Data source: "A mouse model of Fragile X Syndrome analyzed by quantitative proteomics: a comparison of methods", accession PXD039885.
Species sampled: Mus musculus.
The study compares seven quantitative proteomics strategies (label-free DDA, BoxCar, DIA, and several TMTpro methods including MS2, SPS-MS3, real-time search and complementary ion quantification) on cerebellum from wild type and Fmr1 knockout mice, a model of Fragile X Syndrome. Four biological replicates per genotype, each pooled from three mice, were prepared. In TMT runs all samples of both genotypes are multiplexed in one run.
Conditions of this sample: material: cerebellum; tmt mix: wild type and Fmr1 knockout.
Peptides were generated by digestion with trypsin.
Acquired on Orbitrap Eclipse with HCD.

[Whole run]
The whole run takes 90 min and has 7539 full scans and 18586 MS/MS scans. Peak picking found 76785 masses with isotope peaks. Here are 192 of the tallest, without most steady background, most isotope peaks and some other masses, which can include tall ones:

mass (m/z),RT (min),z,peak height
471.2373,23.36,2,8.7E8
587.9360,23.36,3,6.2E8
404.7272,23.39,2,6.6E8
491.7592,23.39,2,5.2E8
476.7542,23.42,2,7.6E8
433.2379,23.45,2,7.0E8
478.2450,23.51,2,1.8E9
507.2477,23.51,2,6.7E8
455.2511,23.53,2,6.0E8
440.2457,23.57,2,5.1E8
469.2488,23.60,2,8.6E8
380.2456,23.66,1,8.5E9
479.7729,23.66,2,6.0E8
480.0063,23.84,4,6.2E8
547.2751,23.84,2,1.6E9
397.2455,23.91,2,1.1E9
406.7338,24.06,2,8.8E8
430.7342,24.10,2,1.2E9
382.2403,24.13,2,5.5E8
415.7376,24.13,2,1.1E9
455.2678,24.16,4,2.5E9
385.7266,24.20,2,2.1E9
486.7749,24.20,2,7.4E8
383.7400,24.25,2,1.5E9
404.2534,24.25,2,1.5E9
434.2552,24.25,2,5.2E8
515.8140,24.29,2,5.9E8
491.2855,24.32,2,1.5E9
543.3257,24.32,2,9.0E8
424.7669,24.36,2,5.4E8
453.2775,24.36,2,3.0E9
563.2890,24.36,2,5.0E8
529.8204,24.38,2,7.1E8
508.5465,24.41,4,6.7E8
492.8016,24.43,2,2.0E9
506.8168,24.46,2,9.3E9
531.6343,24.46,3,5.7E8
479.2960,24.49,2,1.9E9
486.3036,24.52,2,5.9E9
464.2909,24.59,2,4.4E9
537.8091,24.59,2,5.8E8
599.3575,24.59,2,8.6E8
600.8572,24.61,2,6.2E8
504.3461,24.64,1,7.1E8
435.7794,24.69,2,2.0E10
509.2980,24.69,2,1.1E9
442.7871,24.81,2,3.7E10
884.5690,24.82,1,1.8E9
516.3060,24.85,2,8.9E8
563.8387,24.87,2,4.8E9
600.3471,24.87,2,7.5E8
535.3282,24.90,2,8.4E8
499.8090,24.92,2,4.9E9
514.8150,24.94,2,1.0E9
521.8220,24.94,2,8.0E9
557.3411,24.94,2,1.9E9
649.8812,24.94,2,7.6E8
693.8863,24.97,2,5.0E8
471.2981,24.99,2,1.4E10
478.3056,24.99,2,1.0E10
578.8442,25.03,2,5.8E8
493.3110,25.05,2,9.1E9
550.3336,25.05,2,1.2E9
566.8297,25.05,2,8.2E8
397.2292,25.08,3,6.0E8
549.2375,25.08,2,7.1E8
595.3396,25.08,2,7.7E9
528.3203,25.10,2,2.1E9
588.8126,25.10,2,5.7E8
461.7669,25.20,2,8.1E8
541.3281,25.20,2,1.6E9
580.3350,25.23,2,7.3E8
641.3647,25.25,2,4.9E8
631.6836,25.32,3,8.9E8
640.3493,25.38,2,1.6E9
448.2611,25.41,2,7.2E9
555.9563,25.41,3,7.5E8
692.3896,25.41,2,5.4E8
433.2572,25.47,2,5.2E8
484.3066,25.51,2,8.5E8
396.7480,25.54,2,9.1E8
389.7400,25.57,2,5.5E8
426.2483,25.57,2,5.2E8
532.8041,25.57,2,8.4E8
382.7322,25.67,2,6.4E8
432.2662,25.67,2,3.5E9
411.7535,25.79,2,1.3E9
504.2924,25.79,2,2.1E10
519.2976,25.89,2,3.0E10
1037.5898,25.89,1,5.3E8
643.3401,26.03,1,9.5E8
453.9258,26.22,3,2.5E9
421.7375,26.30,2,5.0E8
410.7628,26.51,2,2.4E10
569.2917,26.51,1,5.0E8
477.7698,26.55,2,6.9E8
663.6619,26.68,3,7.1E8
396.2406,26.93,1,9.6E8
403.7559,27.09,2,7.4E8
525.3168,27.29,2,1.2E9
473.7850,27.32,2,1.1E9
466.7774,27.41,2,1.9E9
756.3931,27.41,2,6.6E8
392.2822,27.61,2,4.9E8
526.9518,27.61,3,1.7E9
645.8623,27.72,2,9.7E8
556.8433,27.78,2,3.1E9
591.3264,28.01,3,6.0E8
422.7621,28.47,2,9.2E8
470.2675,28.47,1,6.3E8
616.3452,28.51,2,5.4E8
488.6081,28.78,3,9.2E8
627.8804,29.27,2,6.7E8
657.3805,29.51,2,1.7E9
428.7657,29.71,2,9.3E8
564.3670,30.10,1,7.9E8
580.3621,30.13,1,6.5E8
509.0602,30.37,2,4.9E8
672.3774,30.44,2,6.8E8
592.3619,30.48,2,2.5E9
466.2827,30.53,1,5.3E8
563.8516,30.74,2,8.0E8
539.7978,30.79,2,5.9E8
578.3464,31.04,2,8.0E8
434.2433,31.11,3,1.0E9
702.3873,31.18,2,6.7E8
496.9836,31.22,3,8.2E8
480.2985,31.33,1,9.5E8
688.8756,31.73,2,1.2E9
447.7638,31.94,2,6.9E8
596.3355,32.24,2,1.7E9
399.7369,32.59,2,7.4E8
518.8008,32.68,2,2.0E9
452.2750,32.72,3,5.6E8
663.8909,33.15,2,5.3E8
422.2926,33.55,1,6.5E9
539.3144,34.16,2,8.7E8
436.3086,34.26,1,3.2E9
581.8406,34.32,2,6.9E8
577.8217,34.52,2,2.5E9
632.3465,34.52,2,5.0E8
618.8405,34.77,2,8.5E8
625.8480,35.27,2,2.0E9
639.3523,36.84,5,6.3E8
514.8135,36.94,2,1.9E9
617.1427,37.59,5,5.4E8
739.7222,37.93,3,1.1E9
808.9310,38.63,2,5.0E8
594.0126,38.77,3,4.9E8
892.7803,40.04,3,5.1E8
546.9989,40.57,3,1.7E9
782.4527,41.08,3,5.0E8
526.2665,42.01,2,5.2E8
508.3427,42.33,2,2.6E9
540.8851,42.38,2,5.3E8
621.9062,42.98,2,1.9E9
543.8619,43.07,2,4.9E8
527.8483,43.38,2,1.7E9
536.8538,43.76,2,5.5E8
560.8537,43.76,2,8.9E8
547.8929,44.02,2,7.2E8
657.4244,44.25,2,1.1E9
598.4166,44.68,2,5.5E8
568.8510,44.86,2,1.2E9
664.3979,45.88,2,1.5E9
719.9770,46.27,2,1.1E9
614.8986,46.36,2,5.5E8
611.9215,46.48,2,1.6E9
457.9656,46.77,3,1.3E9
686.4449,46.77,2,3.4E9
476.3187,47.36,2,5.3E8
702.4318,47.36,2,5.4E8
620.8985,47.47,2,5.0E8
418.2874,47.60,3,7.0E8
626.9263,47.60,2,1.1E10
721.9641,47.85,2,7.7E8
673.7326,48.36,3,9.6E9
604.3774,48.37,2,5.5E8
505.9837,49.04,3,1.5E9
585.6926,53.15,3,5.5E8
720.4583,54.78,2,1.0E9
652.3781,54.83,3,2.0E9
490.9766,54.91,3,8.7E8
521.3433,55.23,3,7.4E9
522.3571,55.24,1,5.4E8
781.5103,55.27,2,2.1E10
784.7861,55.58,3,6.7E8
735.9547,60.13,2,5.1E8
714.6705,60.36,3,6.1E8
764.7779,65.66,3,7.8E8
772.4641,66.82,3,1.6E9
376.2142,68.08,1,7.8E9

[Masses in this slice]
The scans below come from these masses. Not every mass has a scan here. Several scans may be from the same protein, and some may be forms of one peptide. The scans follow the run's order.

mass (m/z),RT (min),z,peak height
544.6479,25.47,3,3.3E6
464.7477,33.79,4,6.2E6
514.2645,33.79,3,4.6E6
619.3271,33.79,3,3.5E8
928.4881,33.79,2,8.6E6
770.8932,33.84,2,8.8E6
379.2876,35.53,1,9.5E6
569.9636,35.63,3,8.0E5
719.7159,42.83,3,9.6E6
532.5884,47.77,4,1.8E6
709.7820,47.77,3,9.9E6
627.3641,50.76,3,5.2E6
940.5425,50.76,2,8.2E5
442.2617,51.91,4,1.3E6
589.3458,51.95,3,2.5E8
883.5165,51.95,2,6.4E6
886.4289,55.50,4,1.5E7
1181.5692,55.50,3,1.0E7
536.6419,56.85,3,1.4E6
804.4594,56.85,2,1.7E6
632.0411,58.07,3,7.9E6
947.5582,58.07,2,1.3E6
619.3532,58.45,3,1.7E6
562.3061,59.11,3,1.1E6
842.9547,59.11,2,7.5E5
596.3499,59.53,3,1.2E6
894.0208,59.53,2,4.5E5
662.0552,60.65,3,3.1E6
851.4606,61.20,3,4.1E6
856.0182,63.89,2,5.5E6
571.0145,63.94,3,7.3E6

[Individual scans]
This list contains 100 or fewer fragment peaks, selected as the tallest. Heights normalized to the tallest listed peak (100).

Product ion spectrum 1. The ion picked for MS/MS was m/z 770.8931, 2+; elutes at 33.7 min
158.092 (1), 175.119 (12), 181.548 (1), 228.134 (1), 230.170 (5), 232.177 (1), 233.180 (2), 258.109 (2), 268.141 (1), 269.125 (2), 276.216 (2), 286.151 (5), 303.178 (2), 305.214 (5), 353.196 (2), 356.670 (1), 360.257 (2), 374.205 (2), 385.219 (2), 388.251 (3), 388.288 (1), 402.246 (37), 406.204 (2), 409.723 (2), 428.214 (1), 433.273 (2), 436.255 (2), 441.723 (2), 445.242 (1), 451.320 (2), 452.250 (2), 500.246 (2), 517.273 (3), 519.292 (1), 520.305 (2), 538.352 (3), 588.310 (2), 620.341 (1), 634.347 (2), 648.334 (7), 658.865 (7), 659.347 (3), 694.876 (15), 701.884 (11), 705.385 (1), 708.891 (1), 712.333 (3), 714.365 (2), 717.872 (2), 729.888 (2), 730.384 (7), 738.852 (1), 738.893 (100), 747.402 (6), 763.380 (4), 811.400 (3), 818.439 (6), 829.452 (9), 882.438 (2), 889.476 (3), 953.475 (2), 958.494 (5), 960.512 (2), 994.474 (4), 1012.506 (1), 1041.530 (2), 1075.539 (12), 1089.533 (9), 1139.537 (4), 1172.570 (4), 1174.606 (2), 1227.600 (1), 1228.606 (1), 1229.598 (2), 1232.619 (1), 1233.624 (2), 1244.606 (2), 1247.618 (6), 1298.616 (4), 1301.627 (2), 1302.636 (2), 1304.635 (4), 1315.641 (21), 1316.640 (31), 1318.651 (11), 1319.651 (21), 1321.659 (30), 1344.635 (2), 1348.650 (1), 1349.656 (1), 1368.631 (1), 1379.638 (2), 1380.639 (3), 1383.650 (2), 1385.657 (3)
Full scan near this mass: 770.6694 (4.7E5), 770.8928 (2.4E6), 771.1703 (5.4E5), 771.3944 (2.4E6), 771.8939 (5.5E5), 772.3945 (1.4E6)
Suggested sequence: (tmtpro)-M(ox)MEVAAADVQR
Est. probability: 0.98
From: Cytosolic non-specific dipeptidase (Cndp2, Q9D1A2)
Marked peaks: {"158.092": "y1-NH3+", "175.119": "y1+", "258.109": "int. AAD", "286.151": "y2-NH3+", "303.178": "y2+", "305.214": "whole tag", "385.219": "y3-NH3+", "402.246": "y3+", "452.250": "b1+", "500.246": "y4-NH3+", "517.273": "y4+", "519.292": "b2-CH4SO+", "588.310": "y5+", "648.334": "b3-CH4SO+", "659.347": "y6+", "712.333": "b3+", "730.384": "y7+", "738.893": "precursor-CH4SO++", "747.402": "b4-CH4SO+", "811.400": "b4+", "818.439": "b5-CH4SO+", "829.452": "y8+", "882.438": "b5+", "889.476": "b6-CH4SO+", "953.475": "b6+", "958.494": "y9+", "960.512": "b7-CH4SO+", "1075.539": "b8-CH4SO+", "1089.533": "y10+", "1139.537": "b8+", "1174.606": "b9-CH4SO+", "1348.650": "b10-H2O+", "1349.656": "b10-H2O+ M+1"}

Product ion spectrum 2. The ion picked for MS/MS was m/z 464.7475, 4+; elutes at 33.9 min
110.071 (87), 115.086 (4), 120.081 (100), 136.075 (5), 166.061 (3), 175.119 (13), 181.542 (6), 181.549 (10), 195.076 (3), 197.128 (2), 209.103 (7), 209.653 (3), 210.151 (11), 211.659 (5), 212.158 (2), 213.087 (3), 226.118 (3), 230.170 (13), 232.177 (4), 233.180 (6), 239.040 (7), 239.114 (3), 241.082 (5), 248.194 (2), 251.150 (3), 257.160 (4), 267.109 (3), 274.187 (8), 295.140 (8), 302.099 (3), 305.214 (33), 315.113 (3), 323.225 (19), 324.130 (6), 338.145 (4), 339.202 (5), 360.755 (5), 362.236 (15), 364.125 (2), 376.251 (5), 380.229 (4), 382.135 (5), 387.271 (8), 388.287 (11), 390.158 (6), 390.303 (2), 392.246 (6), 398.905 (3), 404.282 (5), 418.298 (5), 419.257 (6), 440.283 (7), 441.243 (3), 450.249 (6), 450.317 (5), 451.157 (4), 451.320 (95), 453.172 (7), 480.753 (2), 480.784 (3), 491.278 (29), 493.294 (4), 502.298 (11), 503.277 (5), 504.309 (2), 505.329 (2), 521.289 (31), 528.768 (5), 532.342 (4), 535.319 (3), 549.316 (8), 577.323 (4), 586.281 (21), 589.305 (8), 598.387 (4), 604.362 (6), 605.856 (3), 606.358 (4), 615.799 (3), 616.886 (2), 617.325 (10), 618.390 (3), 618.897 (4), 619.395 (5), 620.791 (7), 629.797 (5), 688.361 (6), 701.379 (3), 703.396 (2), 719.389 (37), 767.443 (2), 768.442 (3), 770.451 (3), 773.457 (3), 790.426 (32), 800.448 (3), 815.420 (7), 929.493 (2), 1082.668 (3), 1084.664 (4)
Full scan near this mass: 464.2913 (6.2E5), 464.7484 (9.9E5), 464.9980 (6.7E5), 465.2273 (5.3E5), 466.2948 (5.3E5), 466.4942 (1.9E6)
Suggested sequence: (tmtpro)-GEIDAHEDSFK(tmtpro)
Est. probability: 0.99
From: Spectrin alpha chain, non-erythrocytic 1 (Sptan1, P16546)
Marked peaks: {"110.071": "imm. H", "120.081": "imm. F", "209.103": "int. AH", "239.114": "int. HE-CO", "267.109": "int. HE", "305.214": "whole tag", "324.130": "int. DAH", "338.145": "int. AHE", "362.236": "b1+", "364.125": "int. HED-H2O", "382.135": "int. HED", "451.320": "y1+", "453.172": "int. DAHE", "491.278": "b2+", "528.768": "b7++", "586.281": "b8++", "598.387": "y2+", "604.362": "b3+", "620.791": "b9-H2O++", "629.797": "b9++", "701.379": "b4-H2O+", "719.389": "b4+", "790.426": "b5+", "800.448": "y4+", "929.493": "y5+"}

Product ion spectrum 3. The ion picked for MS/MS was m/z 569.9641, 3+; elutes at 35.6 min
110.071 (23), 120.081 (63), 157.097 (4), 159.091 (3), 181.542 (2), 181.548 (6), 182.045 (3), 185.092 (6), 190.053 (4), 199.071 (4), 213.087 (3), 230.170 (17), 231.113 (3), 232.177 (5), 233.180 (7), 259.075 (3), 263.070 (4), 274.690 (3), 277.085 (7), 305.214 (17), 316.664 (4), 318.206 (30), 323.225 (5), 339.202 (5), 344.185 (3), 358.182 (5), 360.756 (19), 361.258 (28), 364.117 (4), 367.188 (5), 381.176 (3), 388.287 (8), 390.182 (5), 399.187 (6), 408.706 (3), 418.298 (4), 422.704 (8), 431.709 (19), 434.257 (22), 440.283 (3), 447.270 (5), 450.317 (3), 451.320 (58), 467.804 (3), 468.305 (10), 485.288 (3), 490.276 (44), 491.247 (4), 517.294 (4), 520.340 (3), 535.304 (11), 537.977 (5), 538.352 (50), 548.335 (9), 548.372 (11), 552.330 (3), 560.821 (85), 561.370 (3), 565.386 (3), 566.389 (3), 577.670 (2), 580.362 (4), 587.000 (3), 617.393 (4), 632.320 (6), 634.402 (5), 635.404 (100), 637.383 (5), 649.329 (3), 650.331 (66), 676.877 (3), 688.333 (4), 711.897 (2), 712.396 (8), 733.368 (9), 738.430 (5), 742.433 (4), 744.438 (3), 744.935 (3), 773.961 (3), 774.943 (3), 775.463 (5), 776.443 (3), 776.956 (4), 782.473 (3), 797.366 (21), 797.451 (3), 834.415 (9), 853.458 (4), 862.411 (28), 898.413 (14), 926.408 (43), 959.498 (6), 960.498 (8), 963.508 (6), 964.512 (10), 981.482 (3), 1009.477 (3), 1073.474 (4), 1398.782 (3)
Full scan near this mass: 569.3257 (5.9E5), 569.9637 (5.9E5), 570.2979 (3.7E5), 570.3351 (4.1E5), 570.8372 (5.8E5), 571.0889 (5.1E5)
Suggested sequence: (tmtpro)-ETDM(ox)EFPSK(tmtpro)
Est. probability: 0.99
From: E3 SUMO-protein ligase RanBP2 (Ranbp2, Q9ERU9)
Marked peaks: {"120.081": "imm. F", "157.097": "int. PS-CO", "185.092": "int. PS", "259.075": "int. M(ox)E-H2O", "263.070": "int. DM(ox)", "277.085": "int. M(ox)E", "305.214": "whole tag", "318.206": "y3++", "364.117": "int. TDM(ox)", "434.257": "b1+", "451.320": "y1+", "517.294": "b2-H2O+", "520.340": "y2-H2O+", "535.304": "b2+", "538.352": "y2+", "617.393": "y3-H2O+", "632.320": "b3-H2O+", "635.404": "y3+", "650.331": "b3+", "733.368": "b4-CH4SO+", "782.473": "y4+", "797.366": "b4+", "862.411": "b5-CH4SO+", "898.413": "a5+", "926.408": "b5+", "1009.477": "b6-CH4SO+", "1073.474": "b6+"}

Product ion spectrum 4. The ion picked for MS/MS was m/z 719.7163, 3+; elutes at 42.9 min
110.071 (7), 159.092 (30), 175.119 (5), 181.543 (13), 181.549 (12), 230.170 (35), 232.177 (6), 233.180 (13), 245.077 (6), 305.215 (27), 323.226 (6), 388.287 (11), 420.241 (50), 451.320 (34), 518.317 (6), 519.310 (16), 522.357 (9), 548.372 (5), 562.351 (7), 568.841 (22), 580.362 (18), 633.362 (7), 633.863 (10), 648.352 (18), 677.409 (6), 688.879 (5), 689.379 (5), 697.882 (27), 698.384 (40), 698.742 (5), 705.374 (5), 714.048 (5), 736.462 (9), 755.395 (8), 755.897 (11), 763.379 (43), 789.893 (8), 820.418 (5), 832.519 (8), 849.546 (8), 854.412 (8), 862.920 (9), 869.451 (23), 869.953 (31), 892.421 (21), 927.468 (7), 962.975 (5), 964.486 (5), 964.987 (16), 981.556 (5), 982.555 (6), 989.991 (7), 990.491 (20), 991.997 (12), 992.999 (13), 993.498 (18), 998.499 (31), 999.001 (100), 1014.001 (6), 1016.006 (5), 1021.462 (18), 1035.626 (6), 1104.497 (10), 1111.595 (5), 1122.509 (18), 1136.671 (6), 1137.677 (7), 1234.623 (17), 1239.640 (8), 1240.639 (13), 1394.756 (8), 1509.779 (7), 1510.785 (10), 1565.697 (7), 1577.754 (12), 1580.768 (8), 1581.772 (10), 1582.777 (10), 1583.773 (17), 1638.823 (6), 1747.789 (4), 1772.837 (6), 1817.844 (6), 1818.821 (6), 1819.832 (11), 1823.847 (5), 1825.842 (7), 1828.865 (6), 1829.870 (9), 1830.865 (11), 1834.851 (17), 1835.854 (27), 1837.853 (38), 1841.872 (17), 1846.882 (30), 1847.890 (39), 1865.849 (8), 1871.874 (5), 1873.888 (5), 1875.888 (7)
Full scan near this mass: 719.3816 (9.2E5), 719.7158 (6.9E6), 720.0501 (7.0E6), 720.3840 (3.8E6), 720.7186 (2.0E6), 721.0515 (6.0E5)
Suggested sequence: (tmtpro)-DVEDEETWIREK(tmtpro)
Est. probability: 0.99
From: Spectrin alpha chain, non-erythrocytic 1 (Sptan1, P16546)
Marked peaks: {"159.092": "imm. W", "305.215": "whole tag", "420.241": "b1+", "451.320": "y1+", "518.317": "y5++", "519.310": "b2+", "562.351": "y2-H2O+", "568.841": "y6++", "580.362": "y2+", "633.362": "y7++", "633.863": "y7++ M+1", "648.352": "b3+", "688.879": "y8-H2O++", "689.379": "y8-H2O++ M+1", "697.882": "y8++", "698.384": "y8++ M+1", "736.462": "y3+", "755.395": "y9++", "755.897": "y9++ M+1", "763.379": "b4+", "832.519": "y4-NH3+", "849.546": "y4+", "869.451": "y11++", "869.953": "y11++ M+1", "892.421": "b5+", "1021.462": "b6+", "1035.626": "y5+", "1104.497": "b7-H2O+", "1122.509": "b7+", "1136.671": "y6+", "1137.677": "y6+ M+1", "1394.756": "y8+", "1509.779": "y9+", "1510.785": "y9+ M+1", "1638.823": "y10+"}

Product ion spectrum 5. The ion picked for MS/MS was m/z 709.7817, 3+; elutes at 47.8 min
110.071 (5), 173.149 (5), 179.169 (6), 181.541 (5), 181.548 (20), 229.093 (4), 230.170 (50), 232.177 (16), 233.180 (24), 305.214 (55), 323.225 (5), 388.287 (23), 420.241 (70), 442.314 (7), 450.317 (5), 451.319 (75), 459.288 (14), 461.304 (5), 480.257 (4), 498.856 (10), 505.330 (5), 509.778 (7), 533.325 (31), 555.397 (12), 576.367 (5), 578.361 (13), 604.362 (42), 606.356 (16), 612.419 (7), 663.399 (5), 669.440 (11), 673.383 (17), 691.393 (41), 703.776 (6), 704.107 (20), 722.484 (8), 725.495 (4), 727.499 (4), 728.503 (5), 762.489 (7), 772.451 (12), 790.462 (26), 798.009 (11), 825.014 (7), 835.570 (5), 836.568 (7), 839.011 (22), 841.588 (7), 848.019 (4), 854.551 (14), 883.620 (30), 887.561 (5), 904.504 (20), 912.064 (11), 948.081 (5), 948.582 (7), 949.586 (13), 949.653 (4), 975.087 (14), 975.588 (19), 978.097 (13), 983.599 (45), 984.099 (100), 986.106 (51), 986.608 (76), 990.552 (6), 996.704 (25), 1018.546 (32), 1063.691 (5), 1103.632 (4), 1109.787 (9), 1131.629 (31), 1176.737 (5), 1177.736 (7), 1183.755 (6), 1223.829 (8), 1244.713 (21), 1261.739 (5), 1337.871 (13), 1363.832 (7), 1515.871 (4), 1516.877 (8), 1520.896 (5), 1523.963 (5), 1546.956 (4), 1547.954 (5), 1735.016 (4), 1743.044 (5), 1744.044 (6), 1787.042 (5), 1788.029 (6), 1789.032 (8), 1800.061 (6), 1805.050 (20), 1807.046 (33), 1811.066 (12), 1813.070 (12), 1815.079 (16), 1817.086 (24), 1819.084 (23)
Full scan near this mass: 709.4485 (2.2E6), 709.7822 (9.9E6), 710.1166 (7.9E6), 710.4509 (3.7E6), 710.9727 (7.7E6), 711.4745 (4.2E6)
Suggested sequence: (tmtpro)-DLASVNNLLK(tmtpro)K(tmtpro)
Est. probability: 0.99
From: Spectrin alpha chain, non-erythrocytic 1 (Sptan1, P16546)
Marked peaks: {"229.093": "int. NN", "305.214": "whole tag", "420.241": "b1+", "442.314": "y2++", "451.319": "y1+", "498.856": "y3++", "505.330": "a2+", "533.325": "b2+", "555.397": "y4++", "576.367": "a3+", "604.362": "b3+", "612.419": "y5++", "663.399": "a4+", "669.440": "y6++", "673.383": "b4-H2O+", "691.393": "b4+", "703.776": "precursor-H2O+++", "704.107": "precursor-NH3+++", "762.489": "y8++", "772.451": "b5-H2O+", "790.462": "b5+", "798.009": "y9++", "839.011": "b10++", "854.551": "y10++", "883.620": "y2+", "904.504": "b6+", "990.552": "a7+", "996.704": "y3+", "1018.546": "b7+", "1103.632": "a8+", "1109.787": "y4+", "1131.629": "b8+", "1223.829": "y5+", "1244.713": "b9+", "1337.871": "y6+", "1523.963": "y8+"}

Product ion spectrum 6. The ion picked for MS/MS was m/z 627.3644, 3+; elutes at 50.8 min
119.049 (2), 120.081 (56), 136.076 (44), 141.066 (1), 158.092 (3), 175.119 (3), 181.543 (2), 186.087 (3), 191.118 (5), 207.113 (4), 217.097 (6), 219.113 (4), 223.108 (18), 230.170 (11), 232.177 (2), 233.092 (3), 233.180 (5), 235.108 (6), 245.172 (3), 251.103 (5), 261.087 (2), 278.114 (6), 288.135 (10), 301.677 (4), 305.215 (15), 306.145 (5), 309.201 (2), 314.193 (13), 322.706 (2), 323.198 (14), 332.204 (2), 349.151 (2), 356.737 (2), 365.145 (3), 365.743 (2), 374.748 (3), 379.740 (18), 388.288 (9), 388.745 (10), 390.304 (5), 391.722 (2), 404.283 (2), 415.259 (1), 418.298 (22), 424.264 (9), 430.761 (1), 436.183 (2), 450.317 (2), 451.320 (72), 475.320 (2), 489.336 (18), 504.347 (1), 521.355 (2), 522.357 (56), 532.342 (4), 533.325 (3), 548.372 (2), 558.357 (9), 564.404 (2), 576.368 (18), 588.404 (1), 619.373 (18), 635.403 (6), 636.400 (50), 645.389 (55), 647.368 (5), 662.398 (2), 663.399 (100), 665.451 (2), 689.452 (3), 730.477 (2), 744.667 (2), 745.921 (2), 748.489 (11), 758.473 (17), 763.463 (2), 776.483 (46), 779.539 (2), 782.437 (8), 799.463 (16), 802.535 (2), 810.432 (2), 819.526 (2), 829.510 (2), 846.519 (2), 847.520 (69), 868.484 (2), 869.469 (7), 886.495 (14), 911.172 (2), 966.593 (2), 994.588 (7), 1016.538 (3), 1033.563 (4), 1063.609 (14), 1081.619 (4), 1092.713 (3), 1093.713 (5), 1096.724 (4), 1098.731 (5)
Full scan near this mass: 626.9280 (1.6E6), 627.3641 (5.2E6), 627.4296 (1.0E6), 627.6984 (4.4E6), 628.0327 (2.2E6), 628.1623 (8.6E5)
Suggested sequence: (tmtpro)-LASSIAFSYNAK(tmtpro)
Est. probability: 0.99
From: Neurobeachin (Nbea, Q9EPN1)
Marked peaks: {"120.081": "imm. F", "136.076": "imm. Y", "158.092": "int. NA-CO", "186.087": "int. NA", "191.118": "int. AF-CO", "207.113": "int. FS-CO", "217.097": "int. FS-H2O", "219.113": "int. AF", "223.108": "int. SY-CO", "233.092": "int. SY-H2O", "235.108": "int. FS", "251.103": "int. SY", "278.114": "int. YN", "288.135": "int. AFS-H2O", "305.215": "whole tag", "306.145": "int. AFS", "349.151": "int. YNA", "365.145": "int. SYN", "390.304": "a1+", "391.722": "y4-NH3++", "418.298": "b1+", "436.183": "int. SYNA", "451.320": "y1+", "489.336": "b2+", "504.347": "y2-H2O+", "522.357": "y2+", "548.372": "a3+", "558.357": "b3-H2O+", "576.368": "b3+", "619.373": "y3-NH3+", "635.403": "a4+", "636.400": "y3+", "645.389": "b4-H2O+", "663.399": "b4+", "748.489": "a5+", "758.473": "b5-H2O+", "776.483": "b5+", "782.437": "y4-NH3+", "799.463": "y4+", "819.526": "a6+", "829.510": "b6-H2O+", "847.520": "b6+", "868.484": "y5-H2O+", "869.469": "y5-NH3+", "886.495": "y5+", "966.593": "a7+", "994.588": "b7+", "1016.538": "y6-NH3+", "1033.563": "y6+", "1063.609": "b8-H2O+", "1081.619": "b8+"}

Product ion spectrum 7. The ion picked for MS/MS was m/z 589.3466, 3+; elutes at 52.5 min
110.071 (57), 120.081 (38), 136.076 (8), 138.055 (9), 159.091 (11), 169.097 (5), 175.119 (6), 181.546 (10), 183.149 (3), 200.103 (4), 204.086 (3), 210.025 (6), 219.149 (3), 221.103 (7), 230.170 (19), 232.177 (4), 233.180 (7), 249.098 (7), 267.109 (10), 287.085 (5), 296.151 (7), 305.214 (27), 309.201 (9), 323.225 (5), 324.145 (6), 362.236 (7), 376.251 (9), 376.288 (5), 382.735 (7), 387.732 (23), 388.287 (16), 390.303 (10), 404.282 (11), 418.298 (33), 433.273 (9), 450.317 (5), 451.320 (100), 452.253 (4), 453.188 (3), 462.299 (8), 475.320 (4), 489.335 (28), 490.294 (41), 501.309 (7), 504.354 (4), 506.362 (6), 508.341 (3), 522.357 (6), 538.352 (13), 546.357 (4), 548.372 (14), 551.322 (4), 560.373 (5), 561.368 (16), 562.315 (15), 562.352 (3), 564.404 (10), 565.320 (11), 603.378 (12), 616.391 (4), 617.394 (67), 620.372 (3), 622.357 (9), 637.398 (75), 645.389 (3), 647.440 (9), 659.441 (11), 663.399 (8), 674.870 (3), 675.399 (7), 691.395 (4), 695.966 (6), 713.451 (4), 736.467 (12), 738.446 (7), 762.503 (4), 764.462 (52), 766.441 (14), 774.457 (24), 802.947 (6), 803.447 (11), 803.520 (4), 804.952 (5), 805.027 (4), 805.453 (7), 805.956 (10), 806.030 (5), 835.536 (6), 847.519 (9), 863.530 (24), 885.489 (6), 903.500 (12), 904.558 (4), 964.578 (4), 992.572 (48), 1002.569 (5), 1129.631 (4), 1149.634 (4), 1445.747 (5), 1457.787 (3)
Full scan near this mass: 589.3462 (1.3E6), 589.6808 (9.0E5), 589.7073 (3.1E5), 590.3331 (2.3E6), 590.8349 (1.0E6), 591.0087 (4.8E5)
Suggested sequence: (tmtpro)-LAQFVEHWK(tmtpro)
Est. probability: 0.99
From: Spectrin alpha chain, non-erythrocytic 1 (Sptan1, P16546)
Marked peaks: {"110.071": "imm. H", "120.081": "imm. F", "159.091": "imm. W", "200.103": "int. AQ", "249.098": "int. EH-H2O", "267.109": "int. EH", "296.151": "int. HW-CO", "305.214": "whole tag", "324.145": "int. HW", "387.732": "y3++", "390.303": "a1+", "418.298": "b1+", "451.320": "y1+", "452.253": "y4++", "453.188": "int. EHW", "489.335": "b2+", "565.320": "b7++", "617.394": "b3+", "620.372": "y2-NH3+", "637.398": "y2+", "674.870": "y8++", "736.467": "a4+", "764.462": "b4+", "774.457": "y3+", "835.536": "a5+", "863.530": "b5+", "885.489": "y4-H2O+", "903.500": "y4+", "964.578": "a6+", "992.572": "b6+", "1002.569": "y5+", "1129.631": "b7+", "1149.634": "y6+"}

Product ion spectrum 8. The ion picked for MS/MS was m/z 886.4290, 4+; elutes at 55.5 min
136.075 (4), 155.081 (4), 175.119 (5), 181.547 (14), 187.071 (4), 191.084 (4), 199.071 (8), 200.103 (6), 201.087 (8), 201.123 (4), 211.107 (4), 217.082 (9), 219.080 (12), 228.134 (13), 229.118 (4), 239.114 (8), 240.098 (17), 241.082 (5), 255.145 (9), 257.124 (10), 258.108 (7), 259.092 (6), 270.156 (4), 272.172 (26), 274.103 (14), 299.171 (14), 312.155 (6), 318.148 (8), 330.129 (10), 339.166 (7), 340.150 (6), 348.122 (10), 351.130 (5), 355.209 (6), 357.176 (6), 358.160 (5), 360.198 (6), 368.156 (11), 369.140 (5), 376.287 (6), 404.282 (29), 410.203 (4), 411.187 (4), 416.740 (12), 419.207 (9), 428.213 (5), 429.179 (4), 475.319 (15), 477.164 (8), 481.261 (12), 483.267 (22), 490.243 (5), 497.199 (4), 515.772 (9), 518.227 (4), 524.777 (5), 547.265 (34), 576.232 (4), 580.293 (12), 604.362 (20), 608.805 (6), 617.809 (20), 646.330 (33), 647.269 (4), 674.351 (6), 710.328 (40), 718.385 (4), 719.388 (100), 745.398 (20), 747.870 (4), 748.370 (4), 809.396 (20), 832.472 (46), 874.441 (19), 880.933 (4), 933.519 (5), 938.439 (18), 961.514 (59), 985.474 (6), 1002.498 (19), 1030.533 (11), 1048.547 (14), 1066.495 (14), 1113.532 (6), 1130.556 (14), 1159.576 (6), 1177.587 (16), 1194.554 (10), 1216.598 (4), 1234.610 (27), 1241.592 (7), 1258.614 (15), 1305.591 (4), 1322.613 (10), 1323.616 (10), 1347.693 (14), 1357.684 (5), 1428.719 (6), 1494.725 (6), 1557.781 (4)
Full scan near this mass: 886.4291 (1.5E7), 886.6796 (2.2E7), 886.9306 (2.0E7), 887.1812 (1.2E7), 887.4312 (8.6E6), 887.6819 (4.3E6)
Suggested sequence: (tmtpro)-VAEDLESEGLM(ox)AEEVQAVQQQEVYGAM(ox)PR
Est. probability: 0.99
From: Spectrin alpha chain, non-erythrocytic 1 (Sptan1, P16546)
Marked peaks: {"136.075": "imm. Y", "175.119": "y1+", "187.071": "int. EG", "191.084": "int. M(ox)A-CO", "199.071": "int. ES-H2O", "200.103": "int. QA", "201.087": "int. AE", "201.123": "int. DL-CO", "217.082": "int. ES", "219.080": "int. M(ox)A", "228.134": "int. VQ", "229.118": "int. DL", "240.098": "int. QE-H2O", "241.082": "int. EE-H2O", "255.145": "y2-NH3+", "257.124": "int. QQ", "258.108": "int. QE", "259.092": "int. EE", "272.172": "y2+", "274.103": "int. SEG", "299.171": "int. VQA", "318.148": "int. GLM(ox)", "330.129": "int. AEE", "339.166": "int. EVQ-H2O", "340.150": "int. EDL-H2O", "348.122": "int. M(ox)AE", "355.209": "y3-CH4SO+", "357.176": "int. EVQ", "358.160": "int. EDL", "376.287": "a1+", "404.282": "b1+", "419.207": "y3+", "428.213": "int. EVQA", "475.319": "b2+", "477.164": "int. M(ox)AEE", "483.267": "y5-CH4SO+", "490.243": "y4+", "547.265": "y5+", "604.362": "b3+", "646.330": "y6-CH4SO+", "710.328": "y6+", "719.388": "b4+", "745.398": "y7-CH4SO+", "809.396": "y7+", "832.472": "b5+", "874.441": "y8-CH4SO+", "933.519": "a6+", "938.439": "y8+", "961.514": "b6+", "1002.498": "y9-CH4SO+", "1030.533": "b7-H2O+", "1048.547": "b7+", "1066.495": "y9+", "1130.556": "y10-CH4SO+", "1159.576": "b8-H2O+", "1177.587": "b8+", "1194.554": "y10+", "1216.598": "b9-H2O+", "1234.610": "b9+", "1258.614": "y11-CH4SO+", "1305.591": "y11-NH3+", "1322.613": "y11+", "1323.616": "y11+ M+1", "1347.693": "b10+", "1357.684": "y12-CH4SO+", "1428.719": "y13-CH4SO+", "1494.725": "b11+"}

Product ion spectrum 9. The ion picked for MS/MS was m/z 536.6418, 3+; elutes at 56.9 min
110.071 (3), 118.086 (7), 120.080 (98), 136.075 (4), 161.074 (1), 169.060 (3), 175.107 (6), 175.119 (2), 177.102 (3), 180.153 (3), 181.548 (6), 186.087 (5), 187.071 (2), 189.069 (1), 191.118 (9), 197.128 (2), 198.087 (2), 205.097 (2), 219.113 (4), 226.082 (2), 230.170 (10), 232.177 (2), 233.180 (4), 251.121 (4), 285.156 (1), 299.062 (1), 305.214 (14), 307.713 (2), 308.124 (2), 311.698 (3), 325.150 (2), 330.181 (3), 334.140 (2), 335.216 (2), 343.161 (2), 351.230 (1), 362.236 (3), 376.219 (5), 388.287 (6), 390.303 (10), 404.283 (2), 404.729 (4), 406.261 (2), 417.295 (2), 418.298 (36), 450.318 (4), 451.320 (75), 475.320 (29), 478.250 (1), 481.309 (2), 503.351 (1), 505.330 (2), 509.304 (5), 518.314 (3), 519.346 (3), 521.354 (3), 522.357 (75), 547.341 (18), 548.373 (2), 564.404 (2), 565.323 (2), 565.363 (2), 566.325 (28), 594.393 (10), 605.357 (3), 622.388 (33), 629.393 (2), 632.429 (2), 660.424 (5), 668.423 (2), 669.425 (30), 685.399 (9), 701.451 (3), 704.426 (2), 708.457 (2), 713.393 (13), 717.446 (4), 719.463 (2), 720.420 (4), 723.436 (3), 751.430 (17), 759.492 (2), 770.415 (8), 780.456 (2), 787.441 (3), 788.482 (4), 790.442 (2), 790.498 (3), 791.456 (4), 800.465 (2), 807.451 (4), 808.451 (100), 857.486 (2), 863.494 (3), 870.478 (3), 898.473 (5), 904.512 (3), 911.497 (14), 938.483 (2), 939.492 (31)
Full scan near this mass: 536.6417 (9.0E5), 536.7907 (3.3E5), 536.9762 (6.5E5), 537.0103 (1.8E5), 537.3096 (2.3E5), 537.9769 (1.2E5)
Suggested sequence: (tmtpro)-IGFEGMFAK(tmtpro)
Est. probability: 0.99
From: E3 SUMO-protein ligase RanBP2 (Ranbp2, Q9ERU9)
Marked peaks: {"120.080": "imm. F", "161.074": "int. GM-CO", "169.060": "int. EG-H2O", "177.102": "int. GF-CO", "187.071": "int. EG", "189.069": "int. GM", "191.118": "int. FA-CO", "205.097": "int. GF", "219.113": "int. FA", "305.214": "whole tag", "334.140": "int. GFE", "335.216": "y3++", "390.303": "a1+", "418.298": "b1+", "451.320": "y1+", "475.320": "b2+", "505.330": "y2-NH3+", "522.357": "y2+", "594.393": "a3+", "622.388": "b3+", "669.425": "y3+", "723.436": "a4+", "751.430": "b4+", "780.456": "a5+", "790.442": "b5-H2O+", "800.465": "y4+", "808.451": "b5+", "857.486": "y5+", "911.497": "a6+", "939.492": "b6+"}

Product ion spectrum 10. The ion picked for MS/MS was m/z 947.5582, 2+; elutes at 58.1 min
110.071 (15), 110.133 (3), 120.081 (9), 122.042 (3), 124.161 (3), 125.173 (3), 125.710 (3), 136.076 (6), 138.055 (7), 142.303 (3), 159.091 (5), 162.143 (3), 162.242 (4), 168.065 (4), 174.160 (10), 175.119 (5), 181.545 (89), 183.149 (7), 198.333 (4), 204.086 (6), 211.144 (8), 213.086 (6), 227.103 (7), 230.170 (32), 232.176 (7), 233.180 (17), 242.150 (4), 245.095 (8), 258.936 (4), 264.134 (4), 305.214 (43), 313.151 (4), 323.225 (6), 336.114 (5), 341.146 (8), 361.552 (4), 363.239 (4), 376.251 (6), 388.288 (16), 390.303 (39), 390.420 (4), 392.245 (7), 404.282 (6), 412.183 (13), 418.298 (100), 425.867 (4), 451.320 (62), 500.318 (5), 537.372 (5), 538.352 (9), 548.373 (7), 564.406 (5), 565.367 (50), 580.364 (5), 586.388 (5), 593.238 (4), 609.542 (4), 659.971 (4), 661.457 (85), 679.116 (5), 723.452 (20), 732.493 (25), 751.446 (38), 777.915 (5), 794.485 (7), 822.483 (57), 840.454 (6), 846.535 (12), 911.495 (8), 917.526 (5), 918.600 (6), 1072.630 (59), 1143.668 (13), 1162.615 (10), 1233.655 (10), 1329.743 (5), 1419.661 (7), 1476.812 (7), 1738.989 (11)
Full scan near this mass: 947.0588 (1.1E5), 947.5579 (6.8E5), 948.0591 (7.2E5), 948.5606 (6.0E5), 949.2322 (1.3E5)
Suggested sequence: (tmtpro)-IFWAPENAPLK(tmtpro)
Est. probability: 0.99
From: Cofilin-1 (Cfl1, P18760)
Marked peaks: {"120.081": "imm. F", "159.091": "imm. W", "183.149": "int. PL-CO", "211.144": "int. PL", "227.103": "int. PE", "305.214": "whole tag", "341.146": "int. PEN", "390.303": "a1+", "412.183": "int. APEN", "418.298": "b1+", "451.320": "y1+", "537.372": "a2+", "564.406": "y2+", "565.367": "b2+", "661.457": "y3+", "723.452": "a3+", "732.493": "y4+", "751.446": "b3+", "794.485": "a4+", "822.483": "b4+", "846.535": "y5+", "1072.630": "y7+", "1143.668": "y8+", "1162.615": "b7+", "1233.655": "b8+", "1329.743": "y9+", "1476.812": "y10+"}

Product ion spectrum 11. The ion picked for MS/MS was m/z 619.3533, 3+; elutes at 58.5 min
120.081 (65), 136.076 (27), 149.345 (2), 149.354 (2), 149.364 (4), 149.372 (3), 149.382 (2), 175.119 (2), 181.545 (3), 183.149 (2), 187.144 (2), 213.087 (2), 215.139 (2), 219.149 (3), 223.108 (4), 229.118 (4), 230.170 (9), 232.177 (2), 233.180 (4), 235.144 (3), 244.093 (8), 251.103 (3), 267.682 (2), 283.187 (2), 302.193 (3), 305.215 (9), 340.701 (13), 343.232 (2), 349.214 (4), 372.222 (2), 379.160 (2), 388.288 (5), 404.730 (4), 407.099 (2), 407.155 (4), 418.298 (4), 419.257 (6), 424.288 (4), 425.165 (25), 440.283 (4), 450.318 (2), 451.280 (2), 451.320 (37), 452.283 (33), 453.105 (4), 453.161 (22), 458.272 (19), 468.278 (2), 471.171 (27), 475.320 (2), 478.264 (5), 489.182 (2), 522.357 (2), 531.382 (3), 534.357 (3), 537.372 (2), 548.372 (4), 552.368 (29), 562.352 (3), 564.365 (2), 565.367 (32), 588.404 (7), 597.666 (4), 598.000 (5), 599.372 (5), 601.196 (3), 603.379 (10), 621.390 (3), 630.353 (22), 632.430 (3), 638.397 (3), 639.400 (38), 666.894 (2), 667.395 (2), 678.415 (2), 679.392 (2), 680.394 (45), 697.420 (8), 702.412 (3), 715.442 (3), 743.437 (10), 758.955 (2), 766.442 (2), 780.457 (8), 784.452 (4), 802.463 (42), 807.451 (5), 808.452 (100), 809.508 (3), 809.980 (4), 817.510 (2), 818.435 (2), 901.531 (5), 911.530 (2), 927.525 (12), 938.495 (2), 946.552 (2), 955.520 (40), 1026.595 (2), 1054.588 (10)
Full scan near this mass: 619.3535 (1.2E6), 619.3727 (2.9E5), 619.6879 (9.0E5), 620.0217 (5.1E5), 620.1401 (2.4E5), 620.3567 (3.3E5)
Suggested sequence: (tmtpro)-FIDQFVYSTK(tmtpro)
Est. probability: 0.99
From: Histone-lysine N-methyltransferase NSD3 (Nsd3, Q6P2L6)
Marked peaks: {"120.081": "imm. F", "136.076": "imm. Y", "223.108": "int. YS-CO", "229.118": "int. ID", "244.093": "int. DQ", "251.103": "int. YS", "267.682": "y2-H2O++", "305.215": "whole tag", "424.288": "a1+", "451.320": "y1+", "452.283": "b1+", "534.357": "y2-H2O+", "537.372": "a2+", "552.368": "y2+", "565.367": "b2+", "621.390": "y3-H2O+", "639.400": "y3+", "680.394": "b3+", "780.457": "a4+", "784.452": "y4-H2O+", "802.463": "y4+", "808.452": "b4+", "901.531": "y5+", "927.525": "a5+", "938.495": "b5-NH3+", "955.520": "b5+", "1026.595": "a6+", "1054.588": "b6+"}

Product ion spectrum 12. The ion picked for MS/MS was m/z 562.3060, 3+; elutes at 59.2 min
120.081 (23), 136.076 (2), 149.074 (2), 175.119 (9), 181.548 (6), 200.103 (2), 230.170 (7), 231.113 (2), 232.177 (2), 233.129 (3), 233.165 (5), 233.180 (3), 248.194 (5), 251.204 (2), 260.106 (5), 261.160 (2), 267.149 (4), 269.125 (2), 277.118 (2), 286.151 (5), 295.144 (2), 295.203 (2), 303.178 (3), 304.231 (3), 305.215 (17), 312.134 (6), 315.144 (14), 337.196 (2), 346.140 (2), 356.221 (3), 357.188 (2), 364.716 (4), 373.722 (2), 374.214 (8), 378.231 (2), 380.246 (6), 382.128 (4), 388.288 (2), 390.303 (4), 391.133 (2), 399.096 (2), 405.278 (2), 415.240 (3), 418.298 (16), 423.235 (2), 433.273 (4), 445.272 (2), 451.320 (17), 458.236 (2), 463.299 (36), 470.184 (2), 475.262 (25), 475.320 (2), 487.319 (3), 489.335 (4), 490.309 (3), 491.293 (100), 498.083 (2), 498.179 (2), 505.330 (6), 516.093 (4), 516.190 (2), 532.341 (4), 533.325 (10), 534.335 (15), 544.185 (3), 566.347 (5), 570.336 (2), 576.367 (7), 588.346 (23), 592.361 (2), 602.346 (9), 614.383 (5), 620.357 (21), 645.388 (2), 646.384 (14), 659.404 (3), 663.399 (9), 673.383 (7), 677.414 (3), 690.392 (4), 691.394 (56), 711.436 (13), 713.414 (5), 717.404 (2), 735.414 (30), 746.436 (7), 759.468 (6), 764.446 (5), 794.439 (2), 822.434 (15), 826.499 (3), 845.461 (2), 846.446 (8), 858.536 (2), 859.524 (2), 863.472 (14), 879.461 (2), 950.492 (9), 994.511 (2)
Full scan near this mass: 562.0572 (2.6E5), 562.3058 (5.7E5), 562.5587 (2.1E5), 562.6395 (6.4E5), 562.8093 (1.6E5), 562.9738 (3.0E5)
Suggested sequence: (tmtpro)-LDSAMQFLTAQR
Est. probability: 0.99
From: Protoporphyrinogen oxidase (Ppox, P51175)
Marked peaks: {"120.081": "imm. F", "175.119": "y1+", "200.103": "int. AQ", "233.165": "int. FL-CO", "260.106": "int. MQ", "261.160": "int. FL", "286.151": "y2-NH3+", "303.178": "y2+", "305.215": "whole tag", "357.188": "y3-NH3+", "374.214": "y3+", "390.303": "a1+", "418.298": "b1+", "423.235": "y7-H2O++", "458.236": "y4-NH3+", "475.262": "y4+", "505.330": "a2+", "533.325": "b2+", "570.336": "y5-H2O+", "588.346": "y5+", "592.361": "a3+", "602.346": "b3-H2O+", "620.357": "b3+", "663.399": "a4+", "673.383": "b4-H2O+", "691.394": "b4+", "717.404": "y6-H2O+", "735.414": "y6+", "794.439": "a5+", "822.434": "b5+", "845.461": "y7-H2O+", "846.446": "y7-NH3+", "863.472": "y7+", "950.492": "b6+", "994.511": "y8+"}

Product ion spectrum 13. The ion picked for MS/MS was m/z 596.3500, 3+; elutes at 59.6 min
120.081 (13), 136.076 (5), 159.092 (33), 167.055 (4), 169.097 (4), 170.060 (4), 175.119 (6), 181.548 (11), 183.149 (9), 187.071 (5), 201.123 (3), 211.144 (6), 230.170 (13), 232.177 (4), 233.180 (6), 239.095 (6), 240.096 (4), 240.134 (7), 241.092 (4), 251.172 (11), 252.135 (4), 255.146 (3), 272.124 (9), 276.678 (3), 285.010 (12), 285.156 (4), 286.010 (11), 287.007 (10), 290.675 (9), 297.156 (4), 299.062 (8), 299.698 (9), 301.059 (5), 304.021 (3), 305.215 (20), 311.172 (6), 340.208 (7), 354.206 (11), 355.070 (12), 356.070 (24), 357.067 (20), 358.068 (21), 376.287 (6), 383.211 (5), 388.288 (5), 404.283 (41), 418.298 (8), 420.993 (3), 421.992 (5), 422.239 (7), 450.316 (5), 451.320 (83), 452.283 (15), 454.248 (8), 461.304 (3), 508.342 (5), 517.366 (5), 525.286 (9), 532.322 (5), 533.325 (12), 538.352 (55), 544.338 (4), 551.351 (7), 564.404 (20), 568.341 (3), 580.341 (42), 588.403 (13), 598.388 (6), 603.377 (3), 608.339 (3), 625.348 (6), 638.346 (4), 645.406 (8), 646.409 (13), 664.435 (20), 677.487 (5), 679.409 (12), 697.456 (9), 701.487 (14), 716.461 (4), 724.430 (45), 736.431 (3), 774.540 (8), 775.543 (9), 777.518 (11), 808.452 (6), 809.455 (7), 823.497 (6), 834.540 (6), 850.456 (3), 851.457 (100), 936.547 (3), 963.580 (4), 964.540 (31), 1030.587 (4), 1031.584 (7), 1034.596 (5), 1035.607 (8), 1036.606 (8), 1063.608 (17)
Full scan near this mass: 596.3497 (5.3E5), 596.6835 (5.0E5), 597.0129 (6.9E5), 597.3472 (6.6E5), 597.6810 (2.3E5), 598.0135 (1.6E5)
Suggested sequence: (tmtpro)-FQVGDLVWSK(tmtpro)
Est. probability: 0.99
From: Histone-lysine N-methyltransferase NSD3 (Nsd3, Q6P2L6)
Marked peaks: {"120.081": "imm. F", "159.092": "imm. W", "272.124": "int. VGD", "285.156": "int. QVG", "305.215": "whole tag", "354.206": "y3-NH3++", "451.320": "y1+", "452.283": "b1+", "538.352": "y2+", "580.341": "b2+", "679.409": "b3+", "724.430": "y3+", "736.431": "b4+", "823.497": "y4+", "851.457": "b5+", "936.547": "a6+", "964.540": "b6+", "1063.608": "b7+"}

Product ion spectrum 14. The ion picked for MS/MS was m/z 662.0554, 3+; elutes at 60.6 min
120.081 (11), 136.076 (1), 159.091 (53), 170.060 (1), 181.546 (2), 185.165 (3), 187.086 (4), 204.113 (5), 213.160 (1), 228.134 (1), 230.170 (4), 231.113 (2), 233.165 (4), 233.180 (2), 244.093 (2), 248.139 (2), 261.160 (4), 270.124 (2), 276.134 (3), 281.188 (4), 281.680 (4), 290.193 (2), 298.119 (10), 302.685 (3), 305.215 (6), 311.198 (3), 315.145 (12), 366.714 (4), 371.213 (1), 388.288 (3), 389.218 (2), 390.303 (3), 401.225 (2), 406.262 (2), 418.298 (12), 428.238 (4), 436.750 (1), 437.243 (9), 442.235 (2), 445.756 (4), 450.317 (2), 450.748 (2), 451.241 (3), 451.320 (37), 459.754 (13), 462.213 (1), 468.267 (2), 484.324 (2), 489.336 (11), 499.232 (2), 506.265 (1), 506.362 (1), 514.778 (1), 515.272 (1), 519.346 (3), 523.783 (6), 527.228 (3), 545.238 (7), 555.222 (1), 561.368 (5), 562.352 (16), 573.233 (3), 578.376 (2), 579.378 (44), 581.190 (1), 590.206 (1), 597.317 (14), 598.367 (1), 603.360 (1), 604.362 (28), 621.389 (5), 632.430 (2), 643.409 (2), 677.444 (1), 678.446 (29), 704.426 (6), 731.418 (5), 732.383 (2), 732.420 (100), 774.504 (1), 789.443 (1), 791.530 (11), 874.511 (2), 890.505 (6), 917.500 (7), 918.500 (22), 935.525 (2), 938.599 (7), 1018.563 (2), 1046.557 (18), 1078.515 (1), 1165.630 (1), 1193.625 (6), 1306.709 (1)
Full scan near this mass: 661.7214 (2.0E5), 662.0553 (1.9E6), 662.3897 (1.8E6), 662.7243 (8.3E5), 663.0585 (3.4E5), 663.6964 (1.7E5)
Suggested sequence: (tmtpro)-LADQWQFLVQK(tmtpro)
Est. probability: 0.99
From: Spectrin alpha chain, non-erythrocytic 1 (Sptan1, P16546)
Marked peaks: {"120.081": "imm. F", "159.091": "imm. W", "185.165": "int. LV-CO", "213.160": "int. LV", "228.134": "int. VQ", "233.165": "int. FL-CO", "244.093": "int. DQ", "248.139": "int. QF-CO", "261.160": "int. FL", "276.134": "int. QF", "281.680": "y2-NH3++", "290.193": "y2++", "305.215": "whole tag", "315.145": "int. QW", "389.218": "int. QFL", "390.303": "a1+", "418.298": "b1+", "451.320": "y1+", "462.213": "int. WQF", "489.336": "b2+", "561.368": "y2-H2O+", "562.352": "y2-NH3+", "579.378": "y2+", "604.362": "b3+", "678.446": "y3+", "704.426": "a4+", "732.420": "b4+", "774.504": "y4-NH3+", "791.530": "y4+", "890.505": "a5+", "918.500": "b5+", "938.599": "y5+", "1018.563": "a6+", "1046.557": "b6+", "1165.630": "a7+", "1193.625": "b7+", "1306.709": "b8+"}

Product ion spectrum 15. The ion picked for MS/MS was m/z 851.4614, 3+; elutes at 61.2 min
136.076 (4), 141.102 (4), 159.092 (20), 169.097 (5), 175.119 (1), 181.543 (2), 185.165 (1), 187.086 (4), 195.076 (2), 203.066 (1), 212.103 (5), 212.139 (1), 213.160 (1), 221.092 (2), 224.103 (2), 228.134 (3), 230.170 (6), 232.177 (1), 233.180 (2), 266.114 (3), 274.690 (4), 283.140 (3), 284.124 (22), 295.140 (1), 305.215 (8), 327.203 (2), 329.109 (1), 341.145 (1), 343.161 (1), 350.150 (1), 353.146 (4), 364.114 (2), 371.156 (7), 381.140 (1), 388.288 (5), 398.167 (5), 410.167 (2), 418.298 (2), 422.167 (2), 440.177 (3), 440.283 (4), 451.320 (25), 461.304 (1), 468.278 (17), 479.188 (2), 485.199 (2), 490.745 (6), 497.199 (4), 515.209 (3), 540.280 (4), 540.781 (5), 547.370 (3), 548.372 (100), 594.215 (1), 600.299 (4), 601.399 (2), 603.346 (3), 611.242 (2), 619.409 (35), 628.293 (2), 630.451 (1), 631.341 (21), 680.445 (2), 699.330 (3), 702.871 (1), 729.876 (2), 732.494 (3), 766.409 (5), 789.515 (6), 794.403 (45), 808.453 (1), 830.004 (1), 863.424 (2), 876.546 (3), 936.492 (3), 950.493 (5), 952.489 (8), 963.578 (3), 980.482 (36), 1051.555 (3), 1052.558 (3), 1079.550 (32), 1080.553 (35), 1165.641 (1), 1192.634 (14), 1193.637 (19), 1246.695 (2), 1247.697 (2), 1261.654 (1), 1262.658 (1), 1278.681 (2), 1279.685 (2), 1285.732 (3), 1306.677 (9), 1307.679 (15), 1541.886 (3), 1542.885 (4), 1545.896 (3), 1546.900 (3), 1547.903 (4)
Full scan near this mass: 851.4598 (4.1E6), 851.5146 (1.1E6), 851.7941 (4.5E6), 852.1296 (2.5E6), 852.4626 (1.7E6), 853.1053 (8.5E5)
Suggested sequence: (tmtpro)-YYYWVINPADSSGIAPK(tmtpro)
Est. probability: 0.99
From: Neurobeachin (Nbea, Q9EPN1)
Marked peaks: {"136.076": "imm. Y", "141.102": "int. PA-CO", "159.092": "imm. W", "169.097": "int. PA", "185.165": "int. VI-CO", "203.066": "int. DS", "212.103": "int. NP", "213.160": "int. VI", "228.134": "int. IN", "274.690": "y2++", "283.140": "int. NPA", "284.124": "int. PAD", "305.215": "whole tag", "327.203": "int. VIN", "350.150": "int. YW", "371.156": "int. PADS", "398.167": "int. NPAD", "440.283": "a1+", "451.320": "y1+", "468.278": "b1+", "515.209": "int. PADSSG", "548.372": "y2+", "601.399": "y3-H2O+", "603.346": "a2+", "619.409": "y3+", "631.341": "b2+", "732.494": "y4+", "766.409": "a3+", "789.515": "y5+", "794.403": "b3+", "876.546": "y6+", "952.489": "a4+", "963.578": "y7+", "980.482": "b4+", "1051.555": "a5+", "1052.558": "a5+ M+1", "1079.550": "b5+", "1080.553": "b5+ M+1", "1192.634": "b6+", "1193.637": "b6+ M+1", "1246.695": "y10+", "1247.697": "y10+ M+1", "1278.681": "a7+", "1279.685": "a7+ M+1", "1306.677": "b7+", "1307.679": "b7+ M+1"}

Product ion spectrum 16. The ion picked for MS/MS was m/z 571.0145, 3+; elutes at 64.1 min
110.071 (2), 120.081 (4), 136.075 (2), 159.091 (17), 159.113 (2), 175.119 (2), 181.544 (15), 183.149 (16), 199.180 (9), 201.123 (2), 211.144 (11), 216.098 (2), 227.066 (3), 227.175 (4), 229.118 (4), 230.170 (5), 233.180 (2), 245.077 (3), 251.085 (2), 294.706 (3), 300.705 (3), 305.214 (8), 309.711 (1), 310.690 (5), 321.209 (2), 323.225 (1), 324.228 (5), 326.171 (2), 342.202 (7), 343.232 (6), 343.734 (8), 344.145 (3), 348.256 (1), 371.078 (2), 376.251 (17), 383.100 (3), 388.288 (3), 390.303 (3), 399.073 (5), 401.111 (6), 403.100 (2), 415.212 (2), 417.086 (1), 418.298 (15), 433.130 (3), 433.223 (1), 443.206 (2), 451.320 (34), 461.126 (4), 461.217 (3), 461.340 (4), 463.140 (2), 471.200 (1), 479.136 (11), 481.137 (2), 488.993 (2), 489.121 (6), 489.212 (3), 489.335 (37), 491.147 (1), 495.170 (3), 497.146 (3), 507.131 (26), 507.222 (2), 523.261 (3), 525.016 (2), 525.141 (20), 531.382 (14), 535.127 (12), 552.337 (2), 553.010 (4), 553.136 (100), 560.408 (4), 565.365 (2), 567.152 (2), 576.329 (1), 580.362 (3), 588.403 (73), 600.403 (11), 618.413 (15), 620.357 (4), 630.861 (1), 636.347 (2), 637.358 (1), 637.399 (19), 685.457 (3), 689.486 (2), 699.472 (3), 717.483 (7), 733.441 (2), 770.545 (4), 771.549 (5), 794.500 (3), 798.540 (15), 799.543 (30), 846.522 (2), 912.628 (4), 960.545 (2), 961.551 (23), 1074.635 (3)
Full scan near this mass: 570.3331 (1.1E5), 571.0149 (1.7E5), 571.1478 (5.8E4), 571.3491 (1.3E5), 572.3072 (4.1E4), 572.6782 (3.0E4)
Suggested sequence: (tmtpro)-LISVEDLWK(tmtpro)
Est. probability: 0.99
From: Stromal interaction molecule 1 (Stim1, P70302)
Marked peaks: {"159.091": "imm. W", "305.214": "whole tag", "310.690": "y2-NH3++", "344.145": "int. VED", "390.303": "a1+", "418.298": "b1+", "451.320": "y1+", "531.382": "b2+", "600.403": "b3-H2O+", "618.413": "b3+", "637.399": "y2+", "689.486": "a4+", "699.472": "b4-H2O+", "717.483": "b4+", "846.522": "b5+", "961.551": "b6+", "1074.635": "b7+"}

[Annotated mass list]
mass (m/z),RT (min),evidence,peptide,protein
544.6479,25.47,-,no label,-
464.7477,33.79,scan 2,(tmtpro)-GEIDAHEDSFK(tmtpro),Sptan1
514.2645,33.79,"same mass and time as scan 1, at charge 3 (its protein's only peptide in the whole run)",(tmtpro)-M(ox)MEVAAADVQR,Cndp2 (rests on one peptide)
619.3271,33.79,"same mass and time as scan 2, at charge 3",(tmtpro)-GEIDAHEDSFK(tmtpro),Sptan1
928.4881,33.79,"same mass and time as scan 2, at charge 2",(tmtpro)-GEIDAHEDSFK(tmtpro),Sptan1
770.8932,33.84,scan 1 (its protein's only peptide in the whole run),(tmtpro)-M(ox)MEVAAADVQR,Cndp2 (rests on one peptide)
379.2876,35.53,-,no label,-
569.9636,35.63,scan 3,(tmtpro)-ETDM(ox)EFPSK(tmtpro),Ranbp2
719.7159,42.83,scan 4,(tmtpro)-DVEDEETWIREK(tmtpro),Sptan1
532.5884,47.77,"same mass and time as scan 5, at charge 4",(tmtpro)-DLASVNNLLK(tmtpro)K(tmtpro),Sptan1
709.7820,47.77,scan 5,(tmtpro)-DLASVNNLLK(tmtpro)K(tmtpro),Sptan1
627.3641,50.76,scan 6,(tmtpro)-LASSIAFSYNAK(tmtpro),Nbea
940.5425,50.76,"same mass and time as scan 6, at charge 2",(tmtpro)-LASSIAFSYNAK(tmtpro),Nbea
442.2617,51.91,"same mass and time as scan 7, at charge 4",(tmtpro)-LAQFVEHWK(tmtpro),Sptan1
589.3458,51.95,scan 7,(tmtpro)-LAQFVEHWK(tmtpro),Sptan1
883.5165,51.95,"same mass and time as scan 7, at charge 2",(tmtpro)-LAQFVEHWK(tmtpro),Sptan1
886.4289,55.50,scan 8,(tmtpro)-VAEDLESEGLM(ox)AEEVQAVQQQEVYGAM(ox)PR,Sptan1
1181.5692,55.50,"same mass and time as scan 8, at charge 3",(tmtpro)-VAEDLESEGLM(ox)AEEVQAVQQQEVYGAM(ox)PR,Sptan1
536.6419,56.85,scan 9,(tmtpro)-IGFEGMFAK(tmtpro),Ranbp2
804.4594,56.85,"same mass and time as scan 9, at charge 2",(tmtpro)-IGFEGMFAK(tmtpro),Ranbp2
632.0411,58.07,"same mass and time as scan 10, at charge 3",(tmtpro)-IFWAPENAPLK(tmtpro),Cfl1
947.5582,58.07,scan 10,(tmtpro)-IFWAPENAPLK(tmtpro),Cfl1
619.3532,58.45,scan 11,(tmtpro)-FIDQFVYSTK(tmtpro),Nsd3
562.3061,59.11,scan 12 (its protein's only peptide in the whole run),(tmtpro)-LDSAMQFLTAQR,Ppox (rests on one peptide)
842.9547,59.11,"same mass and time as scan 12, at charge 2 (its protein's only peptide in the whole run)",(tmtpro)-LDSAMQFLTAQR,Ppox (rests on one peptide)
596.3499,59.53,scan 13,(tmtpro)-FQVGDLVWSK(tmtpro),Nsd3
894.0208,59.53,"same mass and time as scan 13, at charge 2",(tmtpro)-FQVGDLVWSK(tmtpro),Nsd3
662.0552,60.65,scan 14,(tmtpro)-LADQWQFLVQK(tmtpro),Sptan1
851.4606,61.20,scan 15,(tmtpro)-YYYWVINPADSSGIAPK(tmtpro),Nbea
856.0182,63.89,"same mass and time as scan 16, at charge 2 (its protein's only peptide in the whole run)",(tmtpro)-LISVEDLWK(tmtpro),Stim1 (rests on one peptide)
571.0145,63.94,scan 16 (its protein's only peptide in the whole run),(tmtpro)-LISVEDLWK(tmtpro),Stim1 (rests on one peptide)

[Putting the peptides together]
- Scans 2, 4, 5, 7, 8 and 14: 6 peptides of Spectrin alpha chain, non-erythrocytic 1 (Sptan1, P16546). These scans cover residues 408-418, 792-803, 1153-1181, 1636-1646, 1689-1699 and 1845-1853 of its 2472 residues.
- Scans 3 and 9: 2 peptides of E3 SUMO-protein ligase RanBP2 (Ranbp2, Q9ERU9). These scans cover residues 1549-1557 and 2658-2666 of its 3053 residues.
- Scans 6 and 15: 2 peptides of Neurobeachin (Nbea, Q9EPN1). These scans cover residues 429-440 and 639-655 of its 2936 residues.
- Scans 11 and 13: 2 peptides of Histone-lysine N-methyltransferase NSD3 (Nsd3, Q6P2L6). These scans cover residues 268-277 and 518-527 of its 1439 residues.